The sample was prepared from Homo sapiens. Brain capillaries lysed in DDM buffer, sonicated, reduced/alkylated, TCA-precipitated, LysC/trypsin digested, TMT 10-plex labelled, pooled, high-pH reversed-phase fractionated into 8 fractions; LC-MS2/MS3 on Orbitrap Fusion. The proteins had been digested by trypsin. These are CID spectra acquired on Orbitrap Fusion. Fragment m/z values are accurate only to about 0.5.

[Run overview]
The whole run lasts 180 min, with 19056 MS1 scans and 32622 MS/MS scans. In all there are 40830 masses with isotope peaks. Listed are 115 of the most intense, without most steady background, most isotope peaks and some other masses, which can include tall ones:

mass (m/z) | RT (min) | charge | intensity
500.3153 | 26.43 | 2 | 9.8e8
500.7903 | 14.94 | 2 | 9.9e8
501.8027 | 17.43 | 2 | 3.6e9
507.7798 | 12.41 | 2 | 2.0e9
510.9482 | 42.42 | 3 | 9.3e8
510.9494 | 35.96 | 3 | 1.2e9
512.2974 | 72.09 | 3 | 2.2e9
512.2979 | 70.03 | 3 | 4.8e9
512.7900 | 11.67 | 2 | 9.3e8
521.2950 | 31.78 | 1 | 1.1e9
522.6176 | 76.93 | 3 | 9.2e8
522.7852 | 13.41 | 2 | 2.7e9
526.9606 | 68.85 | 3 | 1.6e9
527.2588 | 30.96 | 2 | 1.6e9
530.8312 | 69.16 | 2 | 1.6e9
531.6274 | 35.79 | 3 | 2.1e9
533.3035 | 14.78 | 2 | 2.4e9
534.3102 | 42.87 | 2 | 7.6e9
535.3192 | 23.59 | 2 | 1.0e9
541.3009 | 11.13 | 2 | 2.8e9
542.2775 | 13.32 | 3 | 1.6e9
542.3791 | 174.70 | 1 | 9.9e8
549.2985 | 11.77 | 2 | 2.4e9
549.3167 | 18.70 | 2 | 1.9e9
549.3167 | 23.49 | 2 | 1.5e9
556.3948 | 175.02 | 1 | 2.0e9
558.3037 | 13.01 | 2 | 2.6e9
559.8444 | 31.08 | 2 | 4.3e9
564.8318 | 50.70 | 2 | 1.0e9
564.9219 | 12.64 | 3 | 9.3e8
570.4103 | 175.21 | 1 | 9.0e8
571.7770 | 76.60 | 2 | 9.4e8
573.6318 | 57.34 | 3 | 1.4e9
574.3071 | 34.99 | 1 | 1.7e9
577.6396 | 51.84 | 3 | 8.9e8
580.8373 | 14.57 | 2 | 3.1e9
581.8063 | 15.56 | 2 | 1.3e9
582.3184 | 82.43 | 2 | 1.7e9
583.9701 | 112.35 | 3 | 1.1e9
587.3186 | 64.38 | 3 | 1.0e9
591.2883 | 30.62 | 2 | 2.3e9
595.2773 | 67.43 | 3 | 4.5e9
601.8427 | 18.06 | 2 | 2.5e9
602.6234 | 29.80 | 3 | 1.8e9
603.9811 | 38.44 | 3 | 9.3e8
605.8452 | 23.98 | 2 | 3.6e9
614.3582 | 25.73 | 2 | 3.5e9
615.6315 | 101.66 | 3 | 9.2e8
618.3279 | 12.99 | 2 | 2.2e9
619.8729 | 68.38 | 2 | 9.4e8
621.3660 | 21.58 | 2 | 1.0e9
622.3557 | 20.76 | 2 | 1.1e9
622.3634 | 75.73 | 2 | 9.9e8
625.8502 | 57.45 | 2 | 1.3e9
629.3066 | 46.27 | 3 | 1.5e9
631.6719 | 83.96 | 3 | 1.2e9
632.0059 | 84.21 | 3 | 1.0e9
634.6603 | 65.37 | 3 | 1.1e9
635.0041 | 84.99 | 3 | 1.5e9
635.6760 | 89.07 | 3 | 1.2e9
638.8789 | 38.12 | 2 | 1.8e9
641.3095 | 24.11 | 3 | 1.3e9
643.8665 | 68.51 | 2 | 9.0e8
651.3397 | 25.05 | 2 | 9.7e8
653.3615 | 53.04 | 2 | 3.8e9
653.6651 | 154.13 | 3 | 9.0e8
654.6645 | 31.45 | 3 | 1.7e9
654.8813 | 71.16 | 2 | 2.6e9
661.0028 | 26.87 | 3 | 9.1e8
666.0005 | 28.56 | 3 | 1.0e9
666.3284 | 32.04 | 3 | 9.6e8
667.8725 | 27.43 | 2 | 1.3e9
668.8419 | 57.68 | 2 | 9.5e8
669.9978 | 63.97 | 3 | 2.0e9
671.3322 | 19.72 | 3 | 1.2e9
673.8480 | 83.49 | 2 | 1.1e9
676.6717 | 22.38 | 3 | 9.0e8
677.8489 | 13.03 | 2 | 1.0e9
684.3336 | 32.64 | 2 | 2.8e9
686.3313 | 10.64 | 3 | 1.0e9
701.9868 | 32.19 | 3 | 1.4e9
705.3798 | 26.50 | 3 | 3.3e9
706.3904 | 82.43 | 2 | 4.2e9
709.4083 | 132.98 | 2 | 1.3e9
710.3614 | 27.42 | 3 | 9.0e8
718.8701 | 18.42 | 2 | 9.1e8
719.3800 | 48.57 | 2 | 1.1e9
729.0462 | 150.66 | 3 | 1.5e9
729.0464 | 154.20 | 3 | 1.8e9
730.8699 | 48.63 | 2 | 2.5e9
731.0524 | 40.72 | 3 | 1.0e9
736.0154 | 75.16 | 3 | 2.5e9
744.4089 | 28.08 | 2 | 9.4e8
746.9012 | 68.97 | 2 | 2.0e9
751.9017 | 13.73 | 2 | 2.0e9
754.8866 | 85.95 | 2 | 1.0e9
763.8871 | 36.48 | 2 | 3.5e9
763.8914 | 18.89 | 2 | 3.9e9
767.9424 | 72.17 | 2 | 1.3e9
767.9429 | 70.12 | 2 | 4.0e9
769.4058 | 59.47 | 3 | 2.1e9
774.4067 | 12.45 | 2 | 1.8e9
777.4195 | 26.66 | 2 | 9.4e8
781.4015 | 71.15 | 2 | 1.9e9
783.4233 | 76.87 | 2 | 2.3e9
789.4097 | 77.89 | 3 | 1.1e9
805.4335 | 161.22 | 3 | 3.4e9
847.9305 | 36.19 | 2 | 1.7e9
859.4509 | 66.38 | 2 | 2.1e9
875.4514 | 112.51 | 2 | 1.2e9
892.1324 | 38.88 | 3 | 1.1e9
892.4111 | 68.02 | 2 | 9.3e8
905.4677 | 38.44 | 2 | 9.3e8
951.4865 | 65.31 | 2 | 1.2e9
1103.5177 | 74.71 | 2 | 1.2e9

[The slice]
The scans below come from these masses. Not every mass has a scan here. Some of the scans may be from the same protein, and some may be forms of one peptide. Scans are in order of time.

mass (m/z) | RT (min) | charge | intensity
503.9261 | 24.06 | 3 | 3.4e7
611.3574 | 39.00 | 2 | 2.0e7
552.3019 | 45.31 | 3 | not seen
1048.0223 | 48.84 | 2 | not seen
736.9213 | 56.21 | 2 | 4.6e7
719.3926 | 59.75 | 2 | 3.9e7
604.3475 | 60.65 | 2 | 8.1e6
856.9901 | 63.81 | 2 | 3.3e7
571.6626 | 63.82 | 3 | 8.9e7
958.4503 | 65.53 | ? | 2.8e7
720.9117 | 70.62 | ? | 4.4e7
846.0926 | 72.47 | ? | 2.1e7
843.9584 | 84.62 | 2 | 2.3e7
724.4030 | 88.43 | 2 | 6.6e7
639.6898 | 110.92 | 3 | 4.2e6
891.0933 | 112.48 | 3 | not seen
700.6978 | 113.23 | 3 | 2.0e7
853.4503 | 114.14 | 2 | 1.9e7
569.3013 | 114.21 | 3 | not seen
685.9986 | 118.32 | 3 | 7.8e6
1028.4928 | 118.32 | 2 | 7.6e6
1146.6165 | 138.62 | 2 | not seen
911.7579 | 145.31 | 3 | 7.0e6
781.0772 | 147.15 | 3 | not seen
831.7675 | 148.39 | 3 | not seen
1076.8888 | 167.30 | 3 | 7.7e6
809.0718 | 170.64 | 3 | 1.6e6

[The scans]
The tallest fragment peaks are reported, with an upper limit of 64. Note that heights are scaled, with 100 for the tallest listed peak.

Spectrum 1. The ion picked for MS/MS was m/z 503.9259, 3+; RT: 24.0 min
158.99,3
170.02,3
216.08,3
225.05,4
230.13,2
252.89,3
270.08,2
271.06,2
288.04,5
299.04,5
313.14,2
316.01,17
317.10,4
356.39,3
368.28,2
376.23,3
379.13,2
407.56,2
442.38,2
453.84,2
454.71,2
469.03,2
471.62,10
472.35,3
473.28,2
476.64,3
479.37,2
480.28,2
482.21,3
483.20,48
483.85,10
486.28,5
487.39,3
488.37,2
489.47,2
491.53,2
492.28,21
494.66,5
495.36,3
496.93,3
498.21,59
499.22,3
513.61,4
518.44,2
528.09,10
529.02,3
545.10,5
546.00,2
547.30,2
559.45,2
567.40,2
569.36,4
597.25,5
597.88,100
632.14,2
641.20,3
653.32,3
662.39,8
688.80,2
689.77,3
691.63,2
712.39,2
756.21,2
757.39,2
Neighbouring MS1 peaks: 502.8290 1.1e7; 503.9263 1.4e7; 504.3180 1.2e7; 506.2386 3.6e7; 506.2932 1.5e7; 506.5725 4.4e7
Proposed sequence: WEGGDPGVAHQK[TMT6plex]
P(correct): 0.99
Protein: Heat shock 70 kDa protein 12B (HSPA12B, Q96MM6)
Marked peaks:
| m/z | ion |
|---|---|
| 288.04 | a2 |
| 316.01 | b2 |
| 376.23 | y1 |
| 483.20 | y7^2+ |
| 486.28 | y2-H2O |
| 498.21 | parent-H2O^3+ |
| 528.09 | b5-NH3 |
| 529.02 | b5-NH3 M+1 |
| 545.10 | b5 |
| 546.00 | b5 M+1 |
| 569.36 | y9^2+ |
| 597.88 | y10^2+ |
| 641.20 | y3 |
| 662.39 | y11^2+ |
| 712.39 | y4 |

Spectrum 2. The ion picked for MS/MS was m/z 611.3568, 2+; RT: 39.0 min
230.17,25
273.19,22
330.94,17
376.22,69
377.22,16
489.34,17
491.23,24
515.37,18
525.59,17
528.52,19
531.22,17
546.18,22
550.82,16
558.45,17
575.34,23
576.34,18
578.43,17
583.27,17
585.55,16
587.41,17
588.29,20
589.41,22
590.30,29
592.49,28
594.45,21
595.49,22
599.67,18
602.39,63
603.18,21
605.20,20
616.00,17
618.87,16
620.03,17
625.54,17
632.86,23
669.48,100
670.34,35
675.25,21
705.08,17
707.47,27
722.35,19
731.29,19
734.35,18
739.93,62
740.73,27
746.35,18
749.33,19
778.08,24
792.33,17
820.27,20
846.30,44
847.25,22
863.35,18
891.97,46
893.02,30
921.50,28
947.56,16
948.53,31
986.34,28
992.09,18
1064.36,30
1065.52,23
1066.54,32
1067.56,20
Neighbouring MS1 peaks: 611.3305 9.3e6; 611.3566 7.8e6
Proposed sequence: [TMT6plex]-ATLSEDK[TMT6plex]
P(correct): 0.85
Competing matches: something else [0.15]
Protein: Complex I assembly factor ACAD9, mitochondrial (ACAD9, Q9H845)
Marked peaks:
| m/z | ion |
|---|---|
| 273.19 | a1 |
| 376.22 | y1 |
| 377.22 | y1 M+1 |
| 491.23 | y2 |
| 515.37 | b3 |
| 707.47 | y4 |
| 846.30 | b6 |
| 847.25 | b6 M+1 |
| 921.50 | y6 |

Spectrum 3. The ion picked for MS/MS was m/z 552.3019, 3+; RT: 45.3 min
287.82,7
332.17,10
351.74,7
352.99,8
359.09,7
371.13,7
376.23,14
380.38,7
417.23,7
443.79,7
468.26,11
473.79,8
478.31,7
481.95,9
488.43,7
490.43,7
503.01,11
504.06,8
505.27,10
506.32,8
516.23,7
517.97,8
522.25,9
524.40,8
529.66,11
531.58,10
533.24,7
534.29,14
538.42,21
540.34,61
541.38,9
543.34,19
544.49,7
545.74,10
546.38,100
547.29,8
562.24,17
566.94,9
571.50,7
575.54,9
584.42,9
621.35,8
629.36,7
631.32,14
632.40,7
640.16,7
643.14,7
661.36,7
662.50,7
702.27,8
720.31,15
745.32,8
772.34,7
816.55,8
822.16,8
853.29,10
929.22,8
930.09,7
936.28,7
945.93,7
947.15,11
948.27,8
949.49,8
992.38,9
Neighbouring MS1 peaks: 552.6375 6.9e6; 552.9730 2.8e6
Proposed sequence: EHLLQSNIGTGEK[TMT6plex]
P(correct): 0.99
Protein: E3 ubiquitin-protein ligase BRE1A (RNF20, Q5VTR2)
Marked peaks:
| m/z | ion |
|---|---|
| 332.17 | y4^2+ |
| 376.23 | y1 |
| 417.23 | y6^2+ |
| 468.26 | b8^2+ |
| 505.27 | y2 |
| 517.97 | y8^2+ |
| 538.42 | b10-H2O^2+ |
| 546.38 | parent-H2O^3+ |
| 562.24 | y3 |
| 566.94 | b11-H2O^2+ |
| 621.35 | b5 |
| 631.32 | b12-H2O^2+ |
| 640.16 | b12^2+ |
| 702.27 | y5-H2O |
| 720.31 | y5 |
| 992.38 | b9 |

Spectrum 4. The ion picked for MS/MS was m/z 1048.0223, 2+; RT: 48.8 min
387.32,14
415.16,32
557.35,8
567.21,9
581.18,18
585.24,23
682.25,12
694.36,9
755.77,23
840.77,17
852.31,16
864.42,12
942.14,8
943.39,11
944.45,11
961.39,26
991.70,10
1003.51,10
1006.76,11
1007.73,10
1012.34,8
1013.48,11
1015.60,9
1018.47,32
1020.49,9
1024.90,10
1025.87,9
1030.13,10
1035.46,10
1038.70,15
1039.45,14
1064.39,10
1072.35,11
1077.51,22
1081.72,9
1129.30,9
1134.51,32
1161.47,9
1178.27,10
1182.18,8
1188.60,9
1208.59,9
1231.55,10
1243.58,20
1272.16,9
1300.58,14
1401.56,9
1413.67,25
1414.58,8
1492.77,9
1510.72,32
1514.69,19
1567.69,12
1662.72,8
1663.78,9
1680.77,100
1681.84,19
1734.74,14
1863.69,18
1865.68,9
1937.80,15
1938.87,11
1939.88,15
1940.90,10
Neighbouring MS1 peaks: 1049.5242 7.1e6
Proposed sequence: [TMT6plex]-GQP[Oxidation]GPP[Oxidation]GPQGPP[Oxidation]GIGYEGR
P(correct): 0.75
Competing matches: something else [0.25]
Protein: Collagen alpha-1(XVIII) chain (COL18A1, P39060), if the peptide is right
Marked peaks:
| m/z | ion |
|---|---|
| 387.32 | a2 |
| 415.16 | b2 |
| 567.21 | b4-H2O |
| 581.18 | y5 |
| 585.24 | b4 |
| 682.25 | b5 |
| 694.36 | y6 |
| 755.77 | y15^2+ |
| 840.77 | y17^2+ |
| 852.31 | b7 |
| 864.42 | y8 |
| 943.39 | y9-H2O |
| 961.39 | y9 |
| 1018.47 | y10 |
| 1077.51 | b9 |
| 1134.51 | b10 |
| 1231.55 | b11 |
| 1243.58 | y12 |
| 1300.58 | y13 |
| 1401.56 | b13 |
| 1413.67 | y14 |
| 1414.58 | y14 M+1 |
| 1510.72 | y15 |
| 1514.69 | b14 |
| 1567.69 | y16 |
| 1662.72 | y17-H2O |
| 1663.78 | y17-H2O M+1 |
| 1680.77 | y17 |
| 1681.84 | y17 M+1 |
| 1734.74 | b16 |
| 1863.69 | b17 |

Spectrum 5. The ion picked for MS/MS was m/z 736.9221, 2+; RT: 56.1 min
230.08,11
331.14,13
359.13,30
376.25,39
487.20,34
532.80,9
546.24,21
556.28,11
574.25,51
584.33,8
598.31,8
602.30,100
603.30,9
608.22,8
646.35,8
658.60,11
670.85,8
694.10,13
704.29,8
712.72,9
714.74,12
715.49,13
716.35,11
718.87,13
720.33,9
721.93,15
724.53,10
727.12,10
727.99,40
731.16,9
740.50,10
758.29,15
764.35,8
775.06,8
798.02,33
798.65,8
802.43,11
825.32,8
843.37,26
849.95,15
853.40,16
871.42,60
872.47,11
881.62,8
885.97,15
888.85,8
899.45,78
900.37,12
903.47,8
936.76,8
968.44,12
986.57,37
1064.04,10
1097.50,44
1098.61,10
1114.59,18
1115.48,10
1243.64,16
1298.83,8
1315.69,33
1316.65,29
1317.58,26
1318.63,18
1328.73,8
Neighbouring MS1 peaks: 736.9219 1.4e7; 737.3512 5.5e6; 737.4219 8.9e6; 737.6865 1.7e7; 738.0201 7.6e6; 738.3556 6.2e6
Proposed sequence: [TMT6plex]-EQSPSLPEK[TMT6plex]
P(correct): 0.99
Protein: Heat shock 70 kDa protein 12B (HSPA12B, Q96MM6)
Marked peaks:
| m/z | ion |
|---|---|
| 331.14 | a1 |
| 359.13 | b1 |
| 376.25 | y1 |
| 487.20 | b2 |
| 546.24 | a3 |
| 556.28 | b3-H2O |
| 574.25 | b3 |
| 584.33 | y3-H2O |
| 602.30 | y3 |
| 603.30 | y3 M+1 |
| 715.49 | y4 |
| 727.99 | parent-H2O^2+ |
| 758.29 | b5 |
| 802.43 | y5 |
| 843.37 | a6 |
| 853.40 | b6-H2O |
| 871.42 | b6 |
| 872.47 | b6 M+1 |
| 899.45 | y6 |
| 900.37 | y6 M+1 |
| 968.44 | b7 |
| 986.57 | y7 |
| 1097.50 | b8 |
| 1098.61 | b8 M+1 |
| 1114.59 | y8 |
| 1115.48 | y8 M+1 |

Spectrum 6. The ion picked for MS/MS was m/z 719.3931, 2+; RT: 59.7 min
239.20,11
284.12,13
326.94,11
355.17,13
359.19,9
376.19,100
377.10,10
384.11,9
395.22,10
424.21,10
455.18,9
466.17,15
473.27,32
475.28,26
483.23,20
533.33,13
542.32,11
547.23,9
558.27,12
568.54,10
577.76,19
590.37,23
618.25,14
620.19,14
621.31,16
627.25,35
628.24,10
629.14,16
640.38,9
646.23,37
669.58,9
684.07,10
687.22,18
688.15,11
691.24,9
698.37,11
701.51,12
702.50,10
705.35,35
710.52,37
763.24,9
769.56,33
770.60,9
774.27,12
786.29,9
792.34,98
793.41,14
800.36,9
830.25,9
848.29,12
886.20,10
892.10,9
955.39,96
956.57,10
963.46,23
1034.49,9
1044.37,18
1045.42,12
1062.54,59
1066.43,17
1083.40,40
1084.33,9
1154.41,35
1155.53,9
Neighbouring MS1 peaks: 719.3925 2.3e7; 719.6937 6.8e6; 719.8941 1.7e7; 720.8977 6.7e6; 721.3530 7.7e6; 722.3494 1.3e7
Proposed sequence: IAVAQYSDDVK[TMT6plex]
P(correct): 0.99
Protein: Collagen alpha-3(VI) chain (COL6A3, P12111)
Marked peaks:
| m/z | ion |
|---|---|
| 284.12 | b3 |
| 355.17 | b4 |
| 359.19 | y1-NH3 |
| 376.19 | y1 |
| 377.10 | y1 M+1 |
| 466.17 | b5-NH3 |
| 475.28 | y2 |
| 483.23 | b5 |
| 542.32 | y7^2+ |
| 577.76 | y8^2+ |
| 590.37 | y3 |
| 618.25 | a6 or y9-H2O^2+ |
| 627.25 | y9^2+ |
| 646.23 | b6 |
| 705.35 | y4 |
| 710.52 | parent-H2O^2+ |
| 792.34 | y5 |
| 793.41 | y5 M+1 |
| 830.25 | b8-H2O |
| 848.29 | b8 |
| 955.39 | y6 |
| 956.57 | y6 M+1 |
| 963.46 | b9 |
| 1034.49 | a10 |
| 1044.37 | b10-H2O |
| 1062.54 | b10 |
| 1066.43 | y7-NH3 |
| 1083.40 | y7 |
| 1084.33 | y7 M+1 |
| 1154.41 | y8 |
| 1155.53 | y8 M+1 |

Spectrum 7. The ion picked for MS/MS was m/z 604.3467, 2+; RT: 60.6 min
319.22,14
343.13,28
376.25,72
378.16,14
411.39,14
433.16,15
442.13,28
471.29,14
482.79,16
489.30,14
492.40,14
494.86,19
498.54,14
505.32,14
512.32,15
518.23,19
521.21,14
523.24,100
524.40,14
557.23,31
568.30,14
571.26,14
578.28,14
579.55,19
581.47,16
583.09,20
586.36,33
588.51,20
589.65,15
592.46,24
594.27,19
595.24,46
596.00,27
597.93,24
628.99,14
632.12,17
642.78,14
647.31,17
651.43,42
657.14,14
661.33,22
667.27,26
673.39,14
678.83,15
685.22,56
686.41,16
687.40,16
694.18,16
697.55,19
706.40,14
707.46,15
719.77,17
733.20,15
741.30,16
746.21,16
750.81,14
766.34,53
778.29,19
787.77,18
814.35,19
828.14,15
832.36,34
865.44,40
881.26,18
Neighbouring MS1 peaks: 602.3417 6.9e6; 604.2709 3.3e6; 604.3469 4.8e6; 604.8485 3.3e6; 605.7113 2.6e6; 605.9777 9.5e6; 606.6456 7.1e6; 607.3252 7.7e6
Proposed sequence: ATAVVDGAFK[TMT6plex]
P(correct): 0.99
Protein: Peroxiredoxin-2 (PRDX2, P32119)
Marked peaks:
| m/z | ion |
|---|---|
| 343.13 | b4 |
| 376.25 | y1 |
| 442.13 | b5 |
| 523.24 | y2 |
| 524.40 | y2 M+1 |
| 557.23 | b6 |
| 594.27 | y3 |
| 595.24 | parent-H2O^2+ |
| 651.43 | y4 |
| 667.27 | b8-H2O |
| 685.22 | b8 |
| 686.41 | b8 M+1 |
| 766.34 | y5 |
| 814.35 | b9-H2O |
| 832.36 | b9 |
| 865.44 | y6 |

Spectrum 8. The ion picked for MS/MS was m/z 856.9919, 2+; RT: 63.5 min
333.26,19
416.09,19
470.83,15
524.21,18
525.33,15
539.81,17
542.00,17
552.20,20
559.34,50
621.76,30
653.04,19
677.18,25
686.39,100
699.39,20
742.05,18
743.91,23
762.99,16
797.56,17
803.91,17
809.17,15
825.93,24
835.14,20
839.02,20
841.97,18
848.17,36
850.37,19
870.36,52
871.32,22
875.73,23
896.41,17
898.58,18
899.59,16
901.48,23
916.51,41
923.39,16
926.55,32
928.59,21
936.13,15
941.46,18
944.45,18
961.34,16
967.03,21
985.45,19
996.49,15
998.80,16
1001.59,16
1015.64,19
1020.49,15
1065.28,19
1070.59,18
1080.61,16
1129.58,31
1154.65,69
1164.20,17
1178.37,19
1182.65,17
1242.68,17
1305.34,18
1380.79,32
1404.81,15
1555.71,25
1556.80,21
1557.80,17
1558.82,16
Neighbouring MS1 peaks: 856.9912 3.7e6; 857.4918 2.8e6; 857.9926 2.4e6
Proposed sequence: IIDELNVK[TMT6plex]PEGTR
P(correct): 0.99
Protein: Collagen alpha-3(VI) chain (COL6A3, P12111)
Marked peaks:
| m/z | ion |
|---|---|
| 333.26 | y3 |
| 559.34 | y5 |
| 621.76 | y9^2+ |
| 686.39 | y10^2+ |
| 743.91 | y11^2+ |
| 797.56 | b7 |
| 848.17 | parent-H2O^2+ |
| 916.51 | y6 |
| 1015.64 | y7 |
| 1129.58 | y8 |
| 1154.65 | b8 |
| 1242.68 | y9 |
| 1380.79 | b10 |

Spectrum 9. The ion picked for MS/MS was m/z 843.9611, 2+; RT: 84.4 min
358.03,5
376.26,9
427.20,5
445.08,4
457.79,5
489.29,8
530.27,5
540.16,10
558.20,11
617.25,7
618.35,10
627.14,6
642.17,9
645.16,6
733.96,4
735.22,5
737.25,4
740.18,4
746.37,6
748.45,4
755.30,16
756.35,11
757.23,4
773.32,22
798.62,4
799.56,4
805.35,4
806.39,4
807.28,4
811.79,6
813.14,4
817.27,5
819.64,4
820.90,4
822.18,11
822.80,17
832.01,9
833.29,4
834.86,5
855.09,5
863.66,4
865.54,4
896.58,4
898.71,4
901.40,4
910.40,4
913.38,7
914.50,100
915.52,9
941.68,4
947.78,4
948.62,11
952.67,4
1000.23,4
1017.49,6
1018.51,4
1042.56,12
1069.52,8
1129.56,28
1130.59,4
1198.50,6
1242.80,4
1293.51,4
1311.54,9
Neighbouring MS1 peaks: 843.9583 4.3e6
Proposed sequence: SLDEISQPAQELK[TMT6plex]
P(correct): 0.99
Protein: Collagen alpha-3(VI) chain (COL6A3, P12111)
Marked peaks:
| m/z | ion |
|---|---|
| 376.26 | y1 |
| 427.20 | b4-H2O |
| 445.08 | b4 |
| 457.79 | y6^2+ |
| 489.29 | y2 |
| 530.27 | a5 |
| 540.16 | b5-H2O |
| 558.20 | b5 |
| 617.25 | a6 |
| 618.35 | y3 |
| 645.16 | b6 |
| 746.37 | y4 |
| 755.30 | b7-H2O |
| 773.32 | b7 |
| 834.86 | parent-H2O^2+ |
| 896.58 | y6-H2O |
| 913.38 | a9 |
| 914.50 | y6 |
| 915.52 | y6 M+1 |
| 1042.56 | y7 |
| 1069.52 | b10 |
| 1129.56 | y8 |
| 1130.59 | y8 M+1 |
| 1198.50 | b11 |
| 1242.80 | y9 |
| 1293.51 | b12-H2O |
| 1311.54 | b12 |

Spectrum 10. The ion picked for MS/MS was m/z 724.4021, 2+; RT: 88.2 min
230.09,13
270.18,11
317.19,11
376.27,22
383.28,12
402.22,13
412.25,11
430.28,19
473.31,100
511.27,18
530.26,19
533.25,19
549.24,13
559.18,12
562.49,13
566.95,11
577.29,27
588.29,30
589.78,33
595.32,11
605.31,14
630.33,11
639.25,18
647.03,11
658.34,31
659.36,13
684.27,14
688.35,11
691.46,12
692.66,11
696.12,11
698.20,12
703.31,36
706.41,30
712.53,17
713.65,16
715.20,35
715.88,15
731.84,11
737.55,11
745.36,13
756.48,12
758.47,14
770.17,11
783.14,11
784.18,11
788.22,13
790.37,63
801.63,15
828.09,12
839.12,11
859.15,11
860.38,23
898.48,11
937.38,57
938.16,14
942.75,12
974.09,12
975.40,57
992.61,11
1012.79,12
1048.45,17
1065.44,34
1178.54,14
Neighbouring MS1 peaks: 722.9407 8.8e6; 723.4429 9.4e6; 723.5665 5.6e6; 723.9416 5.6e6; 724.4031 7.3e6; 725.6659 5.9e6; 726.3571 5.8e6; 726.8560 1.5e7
Proposed sequence: VAVIQFSDDPK[TMT6plex]
P(correct): 0.99
Protein: Collagen alpha-3(VI) chain (COL6A3, P12111)
Marked peaks:
| m/z | ion |
|---|---|
| 270.18 | b3 |
| 376.27 | y1 |
| 383.28 | b4 |
| 473.31 | y2 |
| 511.27 | b5 |
| 533.25 | y7^2+ |
| 588.29 | y3 |
| 589.78 | y8^2+ |
| 630.33 | a6 or y9-H2O^2+ |
| 639.25 | y9^2+ |
| 658.34 | b6 |
| 659.36 | b6 M+1 |
| 703.31 | y4 |
| 715.20 | parent-H2O^2+ |
| 745.36 | b7 |
| 790.37 | y5 |
| 860.38 | b8 |
| 937.38 | y6 |
| 975.40 | b9 |
| 1048.45 | y7-NH3 |
| 1065.44 | y7 |
| 1178.54 | y8 |

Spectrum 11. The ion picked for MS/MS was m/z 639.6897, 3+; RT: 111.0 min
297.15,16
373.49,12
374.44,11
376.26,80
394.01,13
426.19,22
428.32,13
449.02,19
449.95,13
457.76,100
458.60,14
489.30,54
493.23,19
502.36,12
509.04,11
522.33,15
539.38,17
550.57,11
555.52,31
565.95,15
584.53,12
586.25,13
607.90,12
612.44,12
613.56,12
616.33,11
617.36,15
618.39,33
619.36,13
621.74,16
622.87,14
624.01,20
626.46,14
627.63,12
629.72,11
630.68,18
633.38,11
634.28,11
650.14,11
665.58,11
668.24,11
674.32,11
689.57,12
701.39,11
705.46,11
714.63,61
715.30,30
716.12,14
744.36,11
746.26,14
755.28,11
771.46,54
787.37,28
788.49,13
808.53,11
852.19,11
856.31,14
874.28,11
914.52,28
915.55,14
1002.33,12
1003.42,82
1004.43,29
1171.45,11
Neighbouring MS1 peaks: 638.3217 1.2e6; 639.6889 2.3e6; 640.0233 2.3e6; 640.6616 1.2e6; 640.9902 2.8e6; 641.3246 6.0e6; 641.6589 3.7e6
Relative to scan 9, this peptide measures about 230.14 Da heavier. Shared peaks include scan 9's y1, y2, y3, y6 and y6^2+. Shifted by that mass: scan 9's b7 to 1003.42.
Proposed sequence: [TMT6plex]-SLDEISQ[Deamidated]PAQELK[TMT6plex]
P(correct): 0.99
Protein: Collagen alpha-3(VI) chain (COL6A3, P12111)
Marked peaks:
| m/z | ion |
|---|---|
| 376.26 | y1 |
| 457.76 | y6^2+ |
| 489.30 | y2 |
| 493.23 | b7-H2O^2+ |
| 502.36 | b7^2+ |
| 522.33 | y7^2+ |
| 565.95 | y8^2+ |
| 586.25 | b9^2+ |
| 618.39 | y3 |
| 619.36 | y3 M+1 |
| 674.32 | b4 |
| 714.63 | b11^2+ |
| 744.36 | y11^2+ |
| 771.46 | b12^2+ |
| 787.37 | b5 |
| 788.49 | b5 M+1 |
| 914.52 | y6 |
| 915.55 | y6 M+1 |
| 1003.42 | b7 |
| 1004.43 | b7 M+1 |

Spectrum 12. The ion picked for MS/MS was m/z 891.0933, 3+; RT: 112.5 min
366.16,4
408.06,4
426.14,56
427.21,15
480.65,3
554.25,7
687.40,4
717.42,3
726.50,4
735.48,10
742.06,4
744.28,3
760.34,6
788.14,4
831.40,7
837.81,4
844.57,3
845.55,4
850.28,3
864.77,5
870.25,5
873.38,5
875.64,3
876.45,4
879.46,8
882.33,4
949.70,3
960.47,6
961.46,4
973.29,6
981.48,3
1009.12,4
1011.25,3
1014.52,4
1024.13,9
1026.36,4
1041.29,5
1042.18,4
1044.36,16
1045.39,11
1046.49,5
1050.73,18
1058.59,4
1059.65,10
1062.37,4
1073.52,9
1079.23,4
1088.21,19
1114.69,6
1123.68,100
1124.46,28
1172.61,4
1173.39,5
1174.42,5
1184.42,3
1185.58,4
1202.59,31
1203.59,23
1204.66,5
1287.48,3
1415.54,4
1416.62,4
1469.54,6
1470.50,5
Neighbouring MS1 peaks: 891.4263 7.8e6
Proposed sequence: [TMT6plex]-C[Carbamidomethyl]GALSLELEPADC[Carbamidomethyl]GQDTAGAPPGR
P(correct): 0.90
Protein: Heat shock 70 kDa protein 12B (HSPA12B, Q96MM6)
Marked peaks:
| m/z | ion |
|---|---|
| 426.14 | y4 |
| 427.21 | y4 M+1 |
| 554.25 | y6 |
| 735.48 | y15^2+ |
| 831.40 | b6 |
| 960.47 | b7 |
| 961.46 | b7 M+1 |
| 1024.13 | b17^2+ |
| 1026.36 | y11 |
| 1050.73 | b18-H2O^2+ |
| 1059.65 | b18^2+ |
| 1073.52 | b8 |
| 1088.21 | b19^2+ |
| 1123.68 | b20^2+ |
| 1202.59 | b9 |
| 1203.59 | b9 M+1 |
| 1469.54 | y15 |
| 1470.50 | y15 M+1 |

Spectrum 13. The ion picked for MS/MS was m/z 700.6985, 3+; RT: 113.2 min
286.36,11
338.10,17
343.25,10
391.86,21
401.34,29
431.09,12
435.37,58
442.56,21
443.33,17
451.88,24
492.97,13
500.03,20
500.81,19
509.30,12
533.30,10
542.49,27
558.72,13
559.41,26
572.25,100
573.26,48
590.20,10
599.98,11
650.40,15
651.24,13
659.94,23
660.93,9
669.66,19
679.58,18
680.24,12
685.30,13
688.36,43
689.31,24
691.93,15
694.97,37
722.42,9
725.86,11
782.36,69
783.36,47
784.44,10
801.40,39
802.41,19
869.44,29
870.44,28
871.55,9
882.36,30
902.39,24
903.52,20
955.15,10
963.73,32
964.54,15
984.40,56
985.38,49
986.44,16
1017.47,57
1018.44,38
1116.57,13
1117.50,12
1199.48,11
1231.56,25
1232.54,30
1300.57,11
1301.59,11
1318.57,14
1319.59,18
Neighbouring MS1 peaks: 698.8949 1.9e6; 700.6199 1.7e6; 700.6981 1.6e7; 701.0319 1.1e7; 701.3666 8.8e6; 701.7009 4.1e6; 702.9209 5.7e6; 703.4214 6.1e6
Proposed sequence: [TMT6plex]-ISEELTDVDSPLPHYR
P(correct): 0.99
Protein: Ermin (ERMN, Q8TAM6)
Marked peaks:
| m/z | ion |
|---|---|
| 338.10 | y2 |
| 343.25 | b1 |
| 391.86 | y6^2+ |
| 435.37 | y7^2+ |
| 492.97 | y8^2+ |
| 542.49 | y9^2+ |
| 558.72 | b8^2+ |
| 572.25 | y4 |
| 573.26 | y4 M+1 |
| 599.98 | y10^2+ |
| 650.40 | y11^2+ |
| 659.94 | b10^2+ |
| 685.30 | y5 |
| 688.36 | b4 |
| 689.31 | b4 M+1 |
| 694.97 | parent-H2O^3+ |
| 782.36 | y6 |
| 801.40 | b5 |
| 802.41 | b5 M+1 |
| 869.44 | y7 |
| 882.36 | b14^2+ |
| 902.39 | b6 |
| 963.73 | b15^2+ |
| 984.40 | y8 |
| 1017.47 | b7 |
| 1018.44 | b7 M+1 |
| 1116.57 | b8 |
| 1231.56 | b9 |
| 1300.57 | b10-H2O |
| 1301.59 | b10-H2O M+1 |
| 1318.57 | b10 |

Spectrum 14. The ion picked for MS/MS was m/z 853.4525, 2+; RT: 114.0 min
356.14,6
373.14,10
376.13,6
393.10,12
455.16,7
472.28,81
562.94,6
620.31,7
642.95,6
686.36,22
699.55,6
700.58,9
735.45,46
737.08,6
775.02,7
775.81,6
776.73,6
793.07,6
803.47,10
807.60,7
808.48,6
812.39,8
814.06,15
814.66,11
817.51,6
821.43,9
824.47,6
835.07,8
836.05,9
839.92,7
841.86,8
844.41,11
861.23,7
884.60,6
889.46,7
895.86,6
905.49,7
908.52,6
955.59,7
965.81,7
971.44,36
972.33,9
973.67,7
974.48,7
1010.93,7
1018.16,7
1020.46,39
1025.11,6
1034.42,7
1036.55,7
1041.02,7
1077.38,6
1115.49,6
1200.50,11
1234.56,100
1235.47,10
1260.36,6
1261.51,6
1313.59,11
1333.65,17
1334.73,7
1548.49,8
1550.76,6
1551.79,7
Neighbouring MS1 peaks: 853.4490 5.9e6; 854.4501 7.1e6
Proposed sequence: [TMT6plex]-YLGGDGLDVDVPTR
P(correct): 0.99
Protein: Sphingolipid delta(4)-desaturase/C4-monooxygenase DES2 (DEGS2, Q6QHC5)
Marked peaks:
| m/z | ion |
|---|---|
| 356.14 | y3-NH3 |
| 373.14 | y3 |
| 393.10 | b1 |
| 455.16 | y4-NH3 |
| 472.28 | y4 |
| 620.31 | b4 |
| 686.36 | y6 |
| 735.45 | b5 |
| 844.41 | parent-H2O^2+ |
| 905.49 | b7 |
| 971.44 | y9 |
| 972.33 | y9 M+1 |
| 1020.46 | b8 |
| 1200.50 | y12 |
| 1234.56 | b10 |
| 1235.47 | b10 M+1 |
| 1313.59 | y13 |
| 1333.65 | b11 |
| 1334.73 | b11 M+1 |

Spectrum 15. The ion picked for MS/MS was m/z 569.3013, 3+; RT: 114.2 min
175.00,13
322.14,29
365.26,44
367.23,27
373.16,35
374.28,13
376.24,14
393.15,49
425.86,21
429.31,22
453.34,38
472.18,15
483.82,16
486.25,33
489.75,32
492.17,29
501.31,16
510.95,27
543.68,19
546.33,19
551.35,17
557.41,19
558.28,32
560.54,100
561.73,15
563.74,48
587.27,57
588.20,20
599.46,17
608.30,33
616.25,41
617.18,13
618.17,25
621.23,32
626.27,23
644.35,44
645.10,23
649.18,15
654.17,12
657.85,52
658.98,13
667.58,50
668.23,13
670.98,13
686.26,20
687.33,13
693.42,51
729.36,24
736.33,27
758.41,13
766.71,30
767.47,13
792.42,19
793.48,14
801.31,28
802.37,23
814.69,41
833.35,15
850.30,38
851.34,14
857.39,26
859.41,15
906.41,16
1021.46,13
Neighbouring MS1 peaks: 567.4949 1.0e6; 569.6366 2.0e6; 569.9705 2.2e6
Same neutral mass as scan 14, in a different charge state and at about the same time. The peaks in common include that scan's b1, y3, y4 and y6.
Proposed sequence: [TMT6plex]-YLGGDGLDVDVPTR
P(correct): 0.99
Protein: Sphingolipid delta(4)-desaturase/C4-monooxygenase DES2 (DEGS2, Q6QHC5)
Marked peaks:
| m/z | ion |
|---|---|
| 175.00 | y1 |
| 365.26 | a1 |
| 373.16 | y3 |
| 374.28 | y3 M+1 |
| 393.15 | b1 |
| 453.34 | b7^2+ |
| 472.18 | y4 |
| 486.25 | y9^2+ |
| 510.95 | b8^2+ |
| 543.68 | y10^2+ |
| 551.35 | b9-H2O^2+ |
| 560.54 | b9^2+ |
| 587.27 | y5 |
| 588.20 | y5 M+1 |
| 667.58 | b11^2+ |
| 686.26 | y6 |
| 792.42 | b6 |
| 801.31 | y7 |

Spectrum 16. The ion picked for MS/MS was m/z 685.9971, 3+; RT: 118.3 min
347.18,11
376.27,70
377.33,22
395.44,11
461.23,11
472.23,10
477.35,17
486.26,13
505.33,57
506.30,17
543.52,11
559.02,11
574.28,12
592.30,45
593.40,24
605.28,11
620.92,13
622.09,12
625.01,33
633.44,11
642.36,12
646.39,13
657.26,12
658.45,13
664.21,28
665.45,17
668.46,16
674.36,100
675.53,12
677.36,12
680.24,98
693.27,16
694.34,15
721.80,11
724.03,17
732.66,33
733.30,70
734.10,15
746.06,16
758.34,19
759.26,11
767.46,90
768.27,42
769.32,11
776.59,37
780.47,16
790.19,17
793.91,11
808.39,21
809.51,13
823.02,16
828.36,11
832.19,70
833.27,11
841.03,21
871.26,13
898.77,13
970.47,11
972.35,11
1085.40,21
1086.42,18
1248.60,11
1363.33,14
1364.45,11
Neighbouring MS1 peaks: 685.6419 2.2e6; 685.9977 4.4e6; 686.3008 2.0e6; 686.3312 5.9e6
Proposed sequence: [TMT6plex]-YDLFSDDYDTSEK[TMT6plex]
P(correct): 0.99
Protein: Synaptojanin-1 (SYNJ1, O43426)
Marked peaks:
| m/z | ion |
|---|---|
| 347.18 | y4^2+ |
| 376.27 | y1 |
| 377.33 | y1 M+1 |
| 505.33 | y2 |
| 506.30 | y2 M+1 |
| 543.52 | b7^2+ or y7^2+ |
| 574.28 | y3-H2O |
| 592.30 | y3 |
| 625.01 | b8^2+ |
| 680.24 | parent-H2O^3+ |
| 693.27 | y4 |
| 733.30 | b10^2+ |
| 767.46 | b11-H2O^2+ |
| 776.59 | b11^2+ |
| 808.39 | y5 |
| 809.51 | y5 M+1 |
| 832.19 | y12^2+ |
| 841.03 | b12^2+ |
| 970.47 | b6 |
| 1085.40 | b7 |
| 1248.60 | b8 |

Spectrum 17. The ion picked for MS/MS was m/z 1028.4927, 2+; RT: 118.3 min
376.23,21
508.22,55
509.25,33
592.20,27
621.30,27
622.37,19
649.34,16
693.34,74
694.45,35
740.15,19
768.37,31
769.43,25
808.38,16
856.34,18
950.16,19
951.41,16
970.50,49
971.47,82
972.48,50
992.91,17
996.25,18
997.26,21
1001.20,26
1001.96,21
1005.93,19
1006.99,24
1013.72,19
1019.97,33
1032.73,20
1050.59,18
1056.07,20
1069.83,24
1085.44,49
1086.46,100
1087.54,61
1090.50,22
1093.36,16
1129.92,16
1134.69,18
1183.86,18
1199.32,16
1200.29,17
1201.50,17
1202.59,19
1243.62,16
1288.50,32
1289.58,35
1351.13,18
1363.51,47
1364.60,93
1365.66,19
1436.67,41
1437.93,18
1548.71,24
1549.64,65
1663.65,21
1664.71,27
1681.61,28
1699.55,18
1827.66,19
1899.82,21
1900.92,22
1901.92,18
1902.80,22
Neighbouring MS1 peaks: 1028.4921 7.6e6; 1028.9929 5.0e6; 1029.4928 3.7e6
Same neutral mass as scan 16, in a different charge state and at about the same time. The peaks in common include scan 16's b6, b7, y1, y3, y4 and y5.
Proposed sequence: [TMT6plex]-YDLFSDDYDTSEK[TMT6plex]
P(correct): 0.99
Protein: Synaptojanin-1 (SYNJ1, O43426)
Marked peaks:
| m/z | ion |
|---|---|
| 376.23 | y1 |
| 508.22 | b2 |
| 592.20 | y3 |
| 621.30 | b3 |
| 693.34 | y4 |
| 694.45 | y4 M+1 |
| 768.37 | b4 |
| 808.38 | y5 |
| 970.50 | b6 |
| 971.47 | y6 |
| 972.48 | y6 M+1 |
| 1085.44 | b7 |
| 1086.46 | y7 |
| 1087.54 | y7 M+1 |
| 1201.50 | y8 |
| 1288.50 | y9 |
| 1363.51 | b9 |
| 1548.71 | y11 |
| 1663.65 | y12 |

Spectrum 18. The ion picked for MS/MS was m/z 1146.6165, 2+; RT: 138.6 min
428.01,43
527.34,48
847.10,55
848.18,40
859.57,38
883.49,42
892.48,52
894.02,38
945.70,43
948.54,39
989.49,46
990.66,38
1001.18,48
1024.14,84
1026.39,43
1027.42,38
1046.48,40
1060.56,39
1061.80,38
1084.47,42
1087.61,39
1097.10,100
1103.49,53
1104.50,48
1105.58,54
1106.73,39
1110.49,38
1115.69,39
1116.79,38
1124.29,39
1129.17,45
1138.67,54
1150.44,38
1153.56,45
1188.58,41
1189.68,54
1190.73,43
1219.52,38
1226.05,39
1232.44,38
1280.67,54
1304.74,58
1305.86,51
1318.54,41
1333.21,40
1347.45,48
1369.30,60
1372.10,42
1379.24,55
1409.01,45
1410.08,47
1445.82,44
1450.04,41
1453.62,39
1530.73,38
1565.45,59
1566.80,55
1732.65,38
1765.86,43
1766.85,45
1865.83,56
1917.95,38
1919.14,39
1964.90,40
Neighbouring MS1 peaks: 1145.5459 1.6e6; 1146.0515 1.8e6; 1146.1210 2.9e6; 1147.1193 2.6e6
Proposed sequence: unassigned

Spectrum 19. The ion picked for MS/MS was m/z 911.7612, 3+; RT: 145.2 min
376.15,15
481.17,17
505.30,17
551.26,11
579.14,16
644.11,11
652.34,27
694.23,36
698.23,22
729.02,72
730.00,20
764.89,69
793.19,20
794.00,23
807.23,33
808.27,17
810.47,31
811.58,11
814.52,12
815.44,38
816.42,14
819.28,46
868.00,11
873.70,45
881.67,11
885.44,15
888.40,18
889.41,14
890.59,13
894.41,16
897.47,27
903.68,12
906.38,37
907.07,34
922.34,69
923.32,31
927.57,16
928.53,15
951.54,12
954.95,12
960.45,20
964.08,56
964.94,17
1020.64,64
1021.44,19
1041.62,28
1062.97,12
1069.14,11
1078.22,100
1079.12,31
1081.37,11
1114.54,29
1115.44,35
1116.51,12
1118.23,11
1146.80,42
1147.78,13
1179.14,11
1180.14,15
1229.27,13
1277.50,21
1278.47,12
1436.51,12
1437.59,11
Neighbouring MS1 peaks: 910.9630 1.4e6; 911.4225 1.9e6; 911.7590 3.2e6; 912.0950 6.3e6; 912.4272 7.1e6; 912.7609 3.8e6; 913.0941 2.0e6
Proposed sequence: DYYHDLDPEEARDWLYFEK[TMT6plex]
P(correct): 0.99
Protein: Heat shock 70 kDa protein 12B (HSPA12B, Q96MM6)
Marked peaks:
| m/z | ion |
|---|---|
| 376.15 | y1 |
| 505.30 | y2 |
| 551.26 | a4 |
| 579.14 | b4 |
| 652.34 | y3 |
| 694.23 | b5 |
| 729.02 | y9^2+ |
| 764.89 | y16^3+ |
| 807.23 | b6 |
| 808.27 | b6 M+1 |
| 810.47 | b13^2+ |
| 815.44 | y4 |
| 816.42 | y4 M+1 |
| 819.28 | y17^3+ |
| 873.70 | y18^3+ |
| 894.41 | b14-H2O^2+ or a7 |
| 897.47 | y12-H2O^2+ |
| 903.68 | b14^2+ |
| 922.34 | b7 |
| 923.32 | b7 M+1 |
| 928.53 | y5 |
| 954.95 | y13-H2O^2+ |
| 964.08 | y13^2+ |
| 1020.64 | y14^2+ |
| 1041.62 | b16^2+ |
| 1069.14 | y15-H2O^2+ |
| 1078.22 | y15^2+ |
| 1114.54 | y6 |
| 1115.44 | b17^2+ |
| 1146.80 | y16^2+ |
| 1277.50 | b10 |
| 1278.47 | b10 M+1 |

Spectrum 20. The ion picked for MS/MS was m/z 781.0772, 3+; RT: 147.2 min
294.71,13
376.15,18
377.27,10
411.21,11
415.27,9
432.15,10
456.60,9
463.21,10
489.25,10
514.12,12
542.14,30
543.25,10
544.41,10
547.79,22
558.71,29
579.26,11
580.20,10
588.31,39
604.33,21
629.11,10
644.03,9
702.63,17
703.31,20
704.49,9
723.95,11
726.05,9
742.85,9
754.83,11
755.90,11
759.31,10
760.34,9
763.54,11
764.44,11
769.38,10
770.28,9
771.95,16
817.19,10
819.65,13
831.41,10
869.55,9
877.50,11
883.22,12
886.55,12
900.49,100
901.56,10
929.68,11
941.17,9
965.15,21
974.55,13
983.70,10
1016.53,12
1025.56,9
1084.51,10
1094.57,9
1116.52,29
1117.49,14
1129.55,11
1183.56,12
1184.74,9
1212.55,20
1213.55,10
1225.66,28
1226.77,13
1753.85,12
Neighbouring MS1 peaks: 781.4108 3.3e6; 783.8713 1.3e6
Proposed sequence: GLELEPGAGLFVAQAGGADPDK[TMT6plex]
P(correct): 0.99
Protein: Collagen alpha-1(XVIII) chain (COL18A1, P39060)
Marked peaks:
| m/z | ion |
|---|---|
| 294.71 | y3^2+ |
| 376.15 | y1 |
| 542.14 | b5 |
| 543.25 | b5 M+1 |
| 588.31 | y3 |
| 703.31 | y4 |
| 704.49 | y4 M+1 |
| 755.90 | b16^2+ |
| 759.31 | y13^2+ |
| 831.41 | y6 |
| 877.50 | b19^2+ |
| 900.49 | y17^2+ |
| 965.15 | y18^2+ |
| 974.55 | b21-H2O^2+ |
| 983.70 | b21^2+ |
| 1084.51 | b11 |
| 1183.56 | b12 |
| 1184.74 | b12 M+1 |
| 1753.85 | b19 |

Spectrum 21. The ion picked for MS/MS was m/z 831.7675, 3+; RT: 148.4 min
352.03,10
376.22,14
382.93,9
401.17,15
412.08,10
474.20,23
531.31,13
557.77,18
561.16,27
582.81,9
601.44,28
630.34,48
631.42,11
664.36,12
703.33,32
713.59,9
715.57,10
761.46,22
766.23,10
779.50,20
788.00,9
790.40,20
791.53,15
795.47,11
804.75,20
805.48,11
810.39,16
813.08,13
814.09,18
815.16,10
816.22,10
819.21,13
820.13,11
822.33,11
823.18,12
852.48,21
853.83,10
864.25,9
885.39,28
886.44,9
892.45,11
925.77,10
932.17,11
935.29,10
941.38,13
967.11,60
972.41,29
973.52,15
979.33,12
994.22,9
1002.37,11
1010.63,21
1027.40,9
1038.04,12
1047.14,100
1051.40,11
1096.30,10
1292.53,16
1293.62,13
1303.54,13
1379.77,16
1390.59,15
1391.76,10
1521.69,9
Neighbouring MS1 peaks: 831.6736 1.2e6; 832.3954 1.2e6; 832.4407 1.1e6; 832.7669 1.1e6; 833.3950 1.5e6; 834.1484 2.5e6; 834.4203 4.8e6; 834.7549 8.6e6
Proposed sequence: ETAVPGPLGIEDISPNLSPDDK[TMT6plex]
P(correct): 0.90
Protein: TP53-binding protein 1 (TP53BP1, Q12888)
Marked peaks:
| m/z | ion |
|---|---|
| 376.22 | y1 |
| 401.17 | b4 |
| 474.20 | y2-NH3 |
| 557.77 | y8^2+ |
| 601.44 | y9^2+ |
| 703.33 | y4 |
| 715.57 | y11^2+ |
| 790.40 | y5 |
| 822.33 | b9 |
| 852.48 | b17^2+ |
| 1047.14 | y18^2+ |
| 1379.77 | b14 |

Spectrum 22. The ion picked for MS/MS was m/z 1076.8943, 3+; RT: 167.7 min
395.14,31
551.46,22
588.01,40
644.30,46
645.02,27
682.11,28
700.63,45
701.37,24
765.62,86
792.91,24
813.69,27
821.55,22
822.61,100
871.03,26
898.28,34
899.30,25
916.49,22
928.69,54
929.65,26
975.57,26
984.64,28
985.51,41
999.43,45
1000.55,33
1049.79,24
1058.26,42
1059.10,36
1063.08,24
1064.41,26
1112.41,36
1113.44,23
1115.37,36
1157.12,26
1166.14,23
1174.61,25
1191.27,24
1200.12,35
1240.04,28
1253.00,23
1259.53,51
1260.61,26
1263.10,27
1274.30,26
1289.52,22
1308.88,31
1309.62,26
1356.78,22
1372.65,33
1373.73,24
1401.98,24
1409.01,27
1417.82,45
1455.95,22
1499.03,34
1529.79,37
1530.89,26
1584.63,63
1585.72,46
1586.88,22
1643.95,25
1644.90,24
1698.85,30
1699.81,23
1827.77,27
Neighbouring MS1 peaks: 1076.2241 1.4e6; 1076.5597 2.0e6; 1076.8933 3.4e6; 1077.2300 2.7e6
Proposed sequence: [TMT6plex]-K[TMT6plex]LSEEEILEN[Deamidated]PDLFLTSEATDYGR
P(correct): 0.55
Competing matches: something else [0.45]
Protein: Reticulocalbin-2 (RCN2, Q14257), if the peptide is right
Marked peaks:
| m/z | ion |
|---|---|
| 395.14 | y3 |
| 588.01 | b6^2+ |
| 644.30 | b7^2+ |
| 682.11 | y6 |
| 701.37 | b8^2+ |
| 765.62 | b9^2+ |
| 792.91 | y14^2+ |
| 898.28 | y8 |
| 916.49 | b4 |
| 985.51 | b13^2+ |
| 999.43 | y9 |
| 1000.55 | y9 M+1 |
| 1112.41 | y10 |
| 1113.44 | y10 M+1 |
| 1115.37 | b15^2+ |
| 1157.12 | y20^2+ or b16-H2O^2+ |
| 1166.14 | b16^2+ |
| 1174.61 | b6 |
| 1259.53 | y11 |
| 1260.61 | y11 M+1 |
| 1274.30 | b18^2+ |
| 1309.62 | b19^2+ |
| 1372.65 | y12 |
| 1373.73 | y12 M+1 |
| 1417.82 | b21^2+ |
| 1499.03 | b22^2+ |
| 1529.79 | b9 |
| 1530.89 | b9 M+1 |
| 1584.63 | y14 |
| 1585.72 | y14 M+1 |

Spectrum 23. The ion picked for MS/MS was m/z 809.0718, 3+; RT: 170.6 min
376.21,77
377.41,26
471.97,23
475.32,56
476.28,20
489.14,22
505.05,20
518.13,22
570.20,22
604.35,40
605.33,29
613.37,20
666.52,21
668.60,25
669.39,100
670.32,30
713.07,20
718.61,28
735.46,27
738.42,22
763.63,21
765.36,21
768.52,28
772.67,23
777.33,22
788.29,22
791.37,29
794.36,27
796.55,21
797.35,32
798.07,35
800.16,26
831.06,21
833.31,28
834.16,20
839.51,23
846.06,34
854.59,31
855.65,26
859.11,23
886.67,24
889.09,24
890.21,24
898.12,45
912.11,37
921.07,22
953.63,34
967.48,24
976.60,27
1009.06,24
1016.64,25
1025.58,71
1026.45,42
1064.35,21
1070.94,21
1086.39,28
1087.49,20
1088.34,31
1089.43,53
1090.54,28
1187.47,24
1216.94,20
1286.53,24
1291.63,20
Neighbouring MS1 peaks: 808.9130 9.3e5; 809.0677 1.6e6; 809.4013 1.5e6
Proposed sequence: SLDSDLSDGPVTVQEFMEVK[TMT6plex]
P(correct): 0.99
Protein: ARF GTPase-activating protein GIT2 (GIT2, Q14161)
Marked peaks:
| m/z | ion |
|---|---|
| 376.21 | y1 |
| 475.32 | y2 |
| 476.28 | y2 M+1 |
| 518.13 | b5 |
| 604.35 | y3 |
| 735.46 | y4 |
| 768.52 | y11^2+ |
| 772.67 | b15^2+ |
| 797.35 | y12^2+ |
| 833.31 | b8 |
| 846.06 | b16^2+ |
| 854.59 | y13^2+ |
| 889.09 | y14-H2O^2+ |
| 898.12 | y14^2+ |
| 1016.64 | b19-H2O^2+ |
| 1025.58 | b19^2+ |
| 1086.39 | b11 |
| 1087.49 | b11 M+1 |
| 1187.47 | b12 |
| 1286.53 | b13 |

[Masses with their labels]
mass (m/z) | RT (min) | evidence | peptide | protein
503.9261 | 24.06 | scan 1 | WEGGDPGVAHQK[TMT6plex] | HSPA12B
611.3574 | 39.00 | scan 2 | [TMT6plex]-ATLSEDK[TMT6plex] | ACAD9
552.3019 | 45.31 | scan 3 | EHLLQSNIGTGEK[TMT6plex] | RNF20
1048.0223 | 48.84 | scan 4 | [TMT6plex]-GQP[Oxidation]GPP[Oxidation]GPQGPP[Oxidation]GIGYEGR (uncertain) | COL18A1, if the peptide is right
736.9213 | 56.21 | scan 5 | [TMT6plex]-EQSPSLPEK[TMT6plex] | HSPA12B
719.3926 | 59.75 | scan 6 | IAVAQYSDDVK[TMT6plex] | COL6A3
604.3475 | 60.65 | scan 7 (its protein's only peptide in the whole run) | ATAVVDGAFK[TMT6plex] | PRDX2 (rests on one peptide)
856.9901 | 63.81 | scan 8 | IIDELNVK[TMT6plex]PEGTR | COL6A3
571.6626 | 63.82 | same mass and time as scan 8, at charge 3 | IIDELNVK[TMT6plex]PEGTR | COL6A3
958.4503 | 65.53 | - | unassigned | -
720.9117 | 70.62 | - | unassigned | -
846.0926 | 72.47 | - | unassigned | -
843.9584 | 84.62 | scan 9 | SLDEISQPAQELK[TMT6plex] | COL6A3
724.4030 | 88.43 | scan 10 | VAVIQFSDDPK[TMT6plex] | COL6A3
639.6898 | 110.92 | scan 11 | [TMT6plex]-SLDEISQ[Deamidated]PAQELK[TMT6plex] | COL6A3
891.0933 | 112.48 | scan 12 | [TMT6plex]-C[Carbamidomethyl]GALSLELEPADC[Carbamidomethyl]GQDTAGAPPGR | HSPA12B
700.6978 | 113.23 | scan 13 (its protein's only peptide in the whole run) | [TMT6plex]-ISEELTDVDSPLPHYR | ERMN (rests on one peptide)
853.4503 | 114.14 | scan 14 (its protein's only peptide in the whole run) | [TMT6plex]-YLGGDGLDVDVPTR | DEGS2 (rests on one peptide)
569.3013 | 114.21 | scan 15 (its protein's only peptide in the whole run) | [TMT6plex]-YLGGDGLDVDVPTR | DEGS2 (rests on one peptide)
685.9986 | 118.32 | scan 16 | [TMT6plex]-YDLFSDDYDTSEK[TMT6plex] | SYNJ1
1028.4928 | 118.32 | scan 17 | [TMT6plex]-YDLFSDDYDTSEK[TMT6plex] | SYNJ1
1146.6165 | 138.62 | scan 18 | unassigned | -
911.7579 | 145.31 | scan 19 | DYYHDLDPEEARDWLYFEK[TMT6plex] | HSPA12B
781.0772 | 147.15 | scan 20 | GLELEPGAGLFVAQAGGADPDK[TMT6plex] | COL18A1
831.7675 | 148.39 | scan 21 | ETAVPGPLGIEDISPNLSPDDK[TMT6plex] | TP53BP1
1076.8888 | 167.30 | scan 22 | [TMT6plex]-K[TMT6plex]LSEEEILEN[Deamidated]PDLFLTSEATDYGR (uncertain) | RCN2, if the peptide is right
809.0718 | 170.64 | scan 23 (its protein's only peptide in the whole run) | SLDSDLSDGPVTVQEFMEVK[TMT6plex] | GIT2 (rests on one peptide)

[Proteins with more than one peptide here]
- Scans 1, 5, 12 and 19: 4 peptides of Heat shock 70 kDa protein 12B (HSPA12B, Q96MM6). These scans cover residues 91-102, 124-142, 190-198 and 627-650 of its 686 residues.
- Scans 6, 8, 9, 10 and 11: 4 peptides of Collagen alpha-3(VI) chain (COL6A3, P12111). These scans cover residues 561-573, 862-885 and 1271-1281 of its 3177 residues.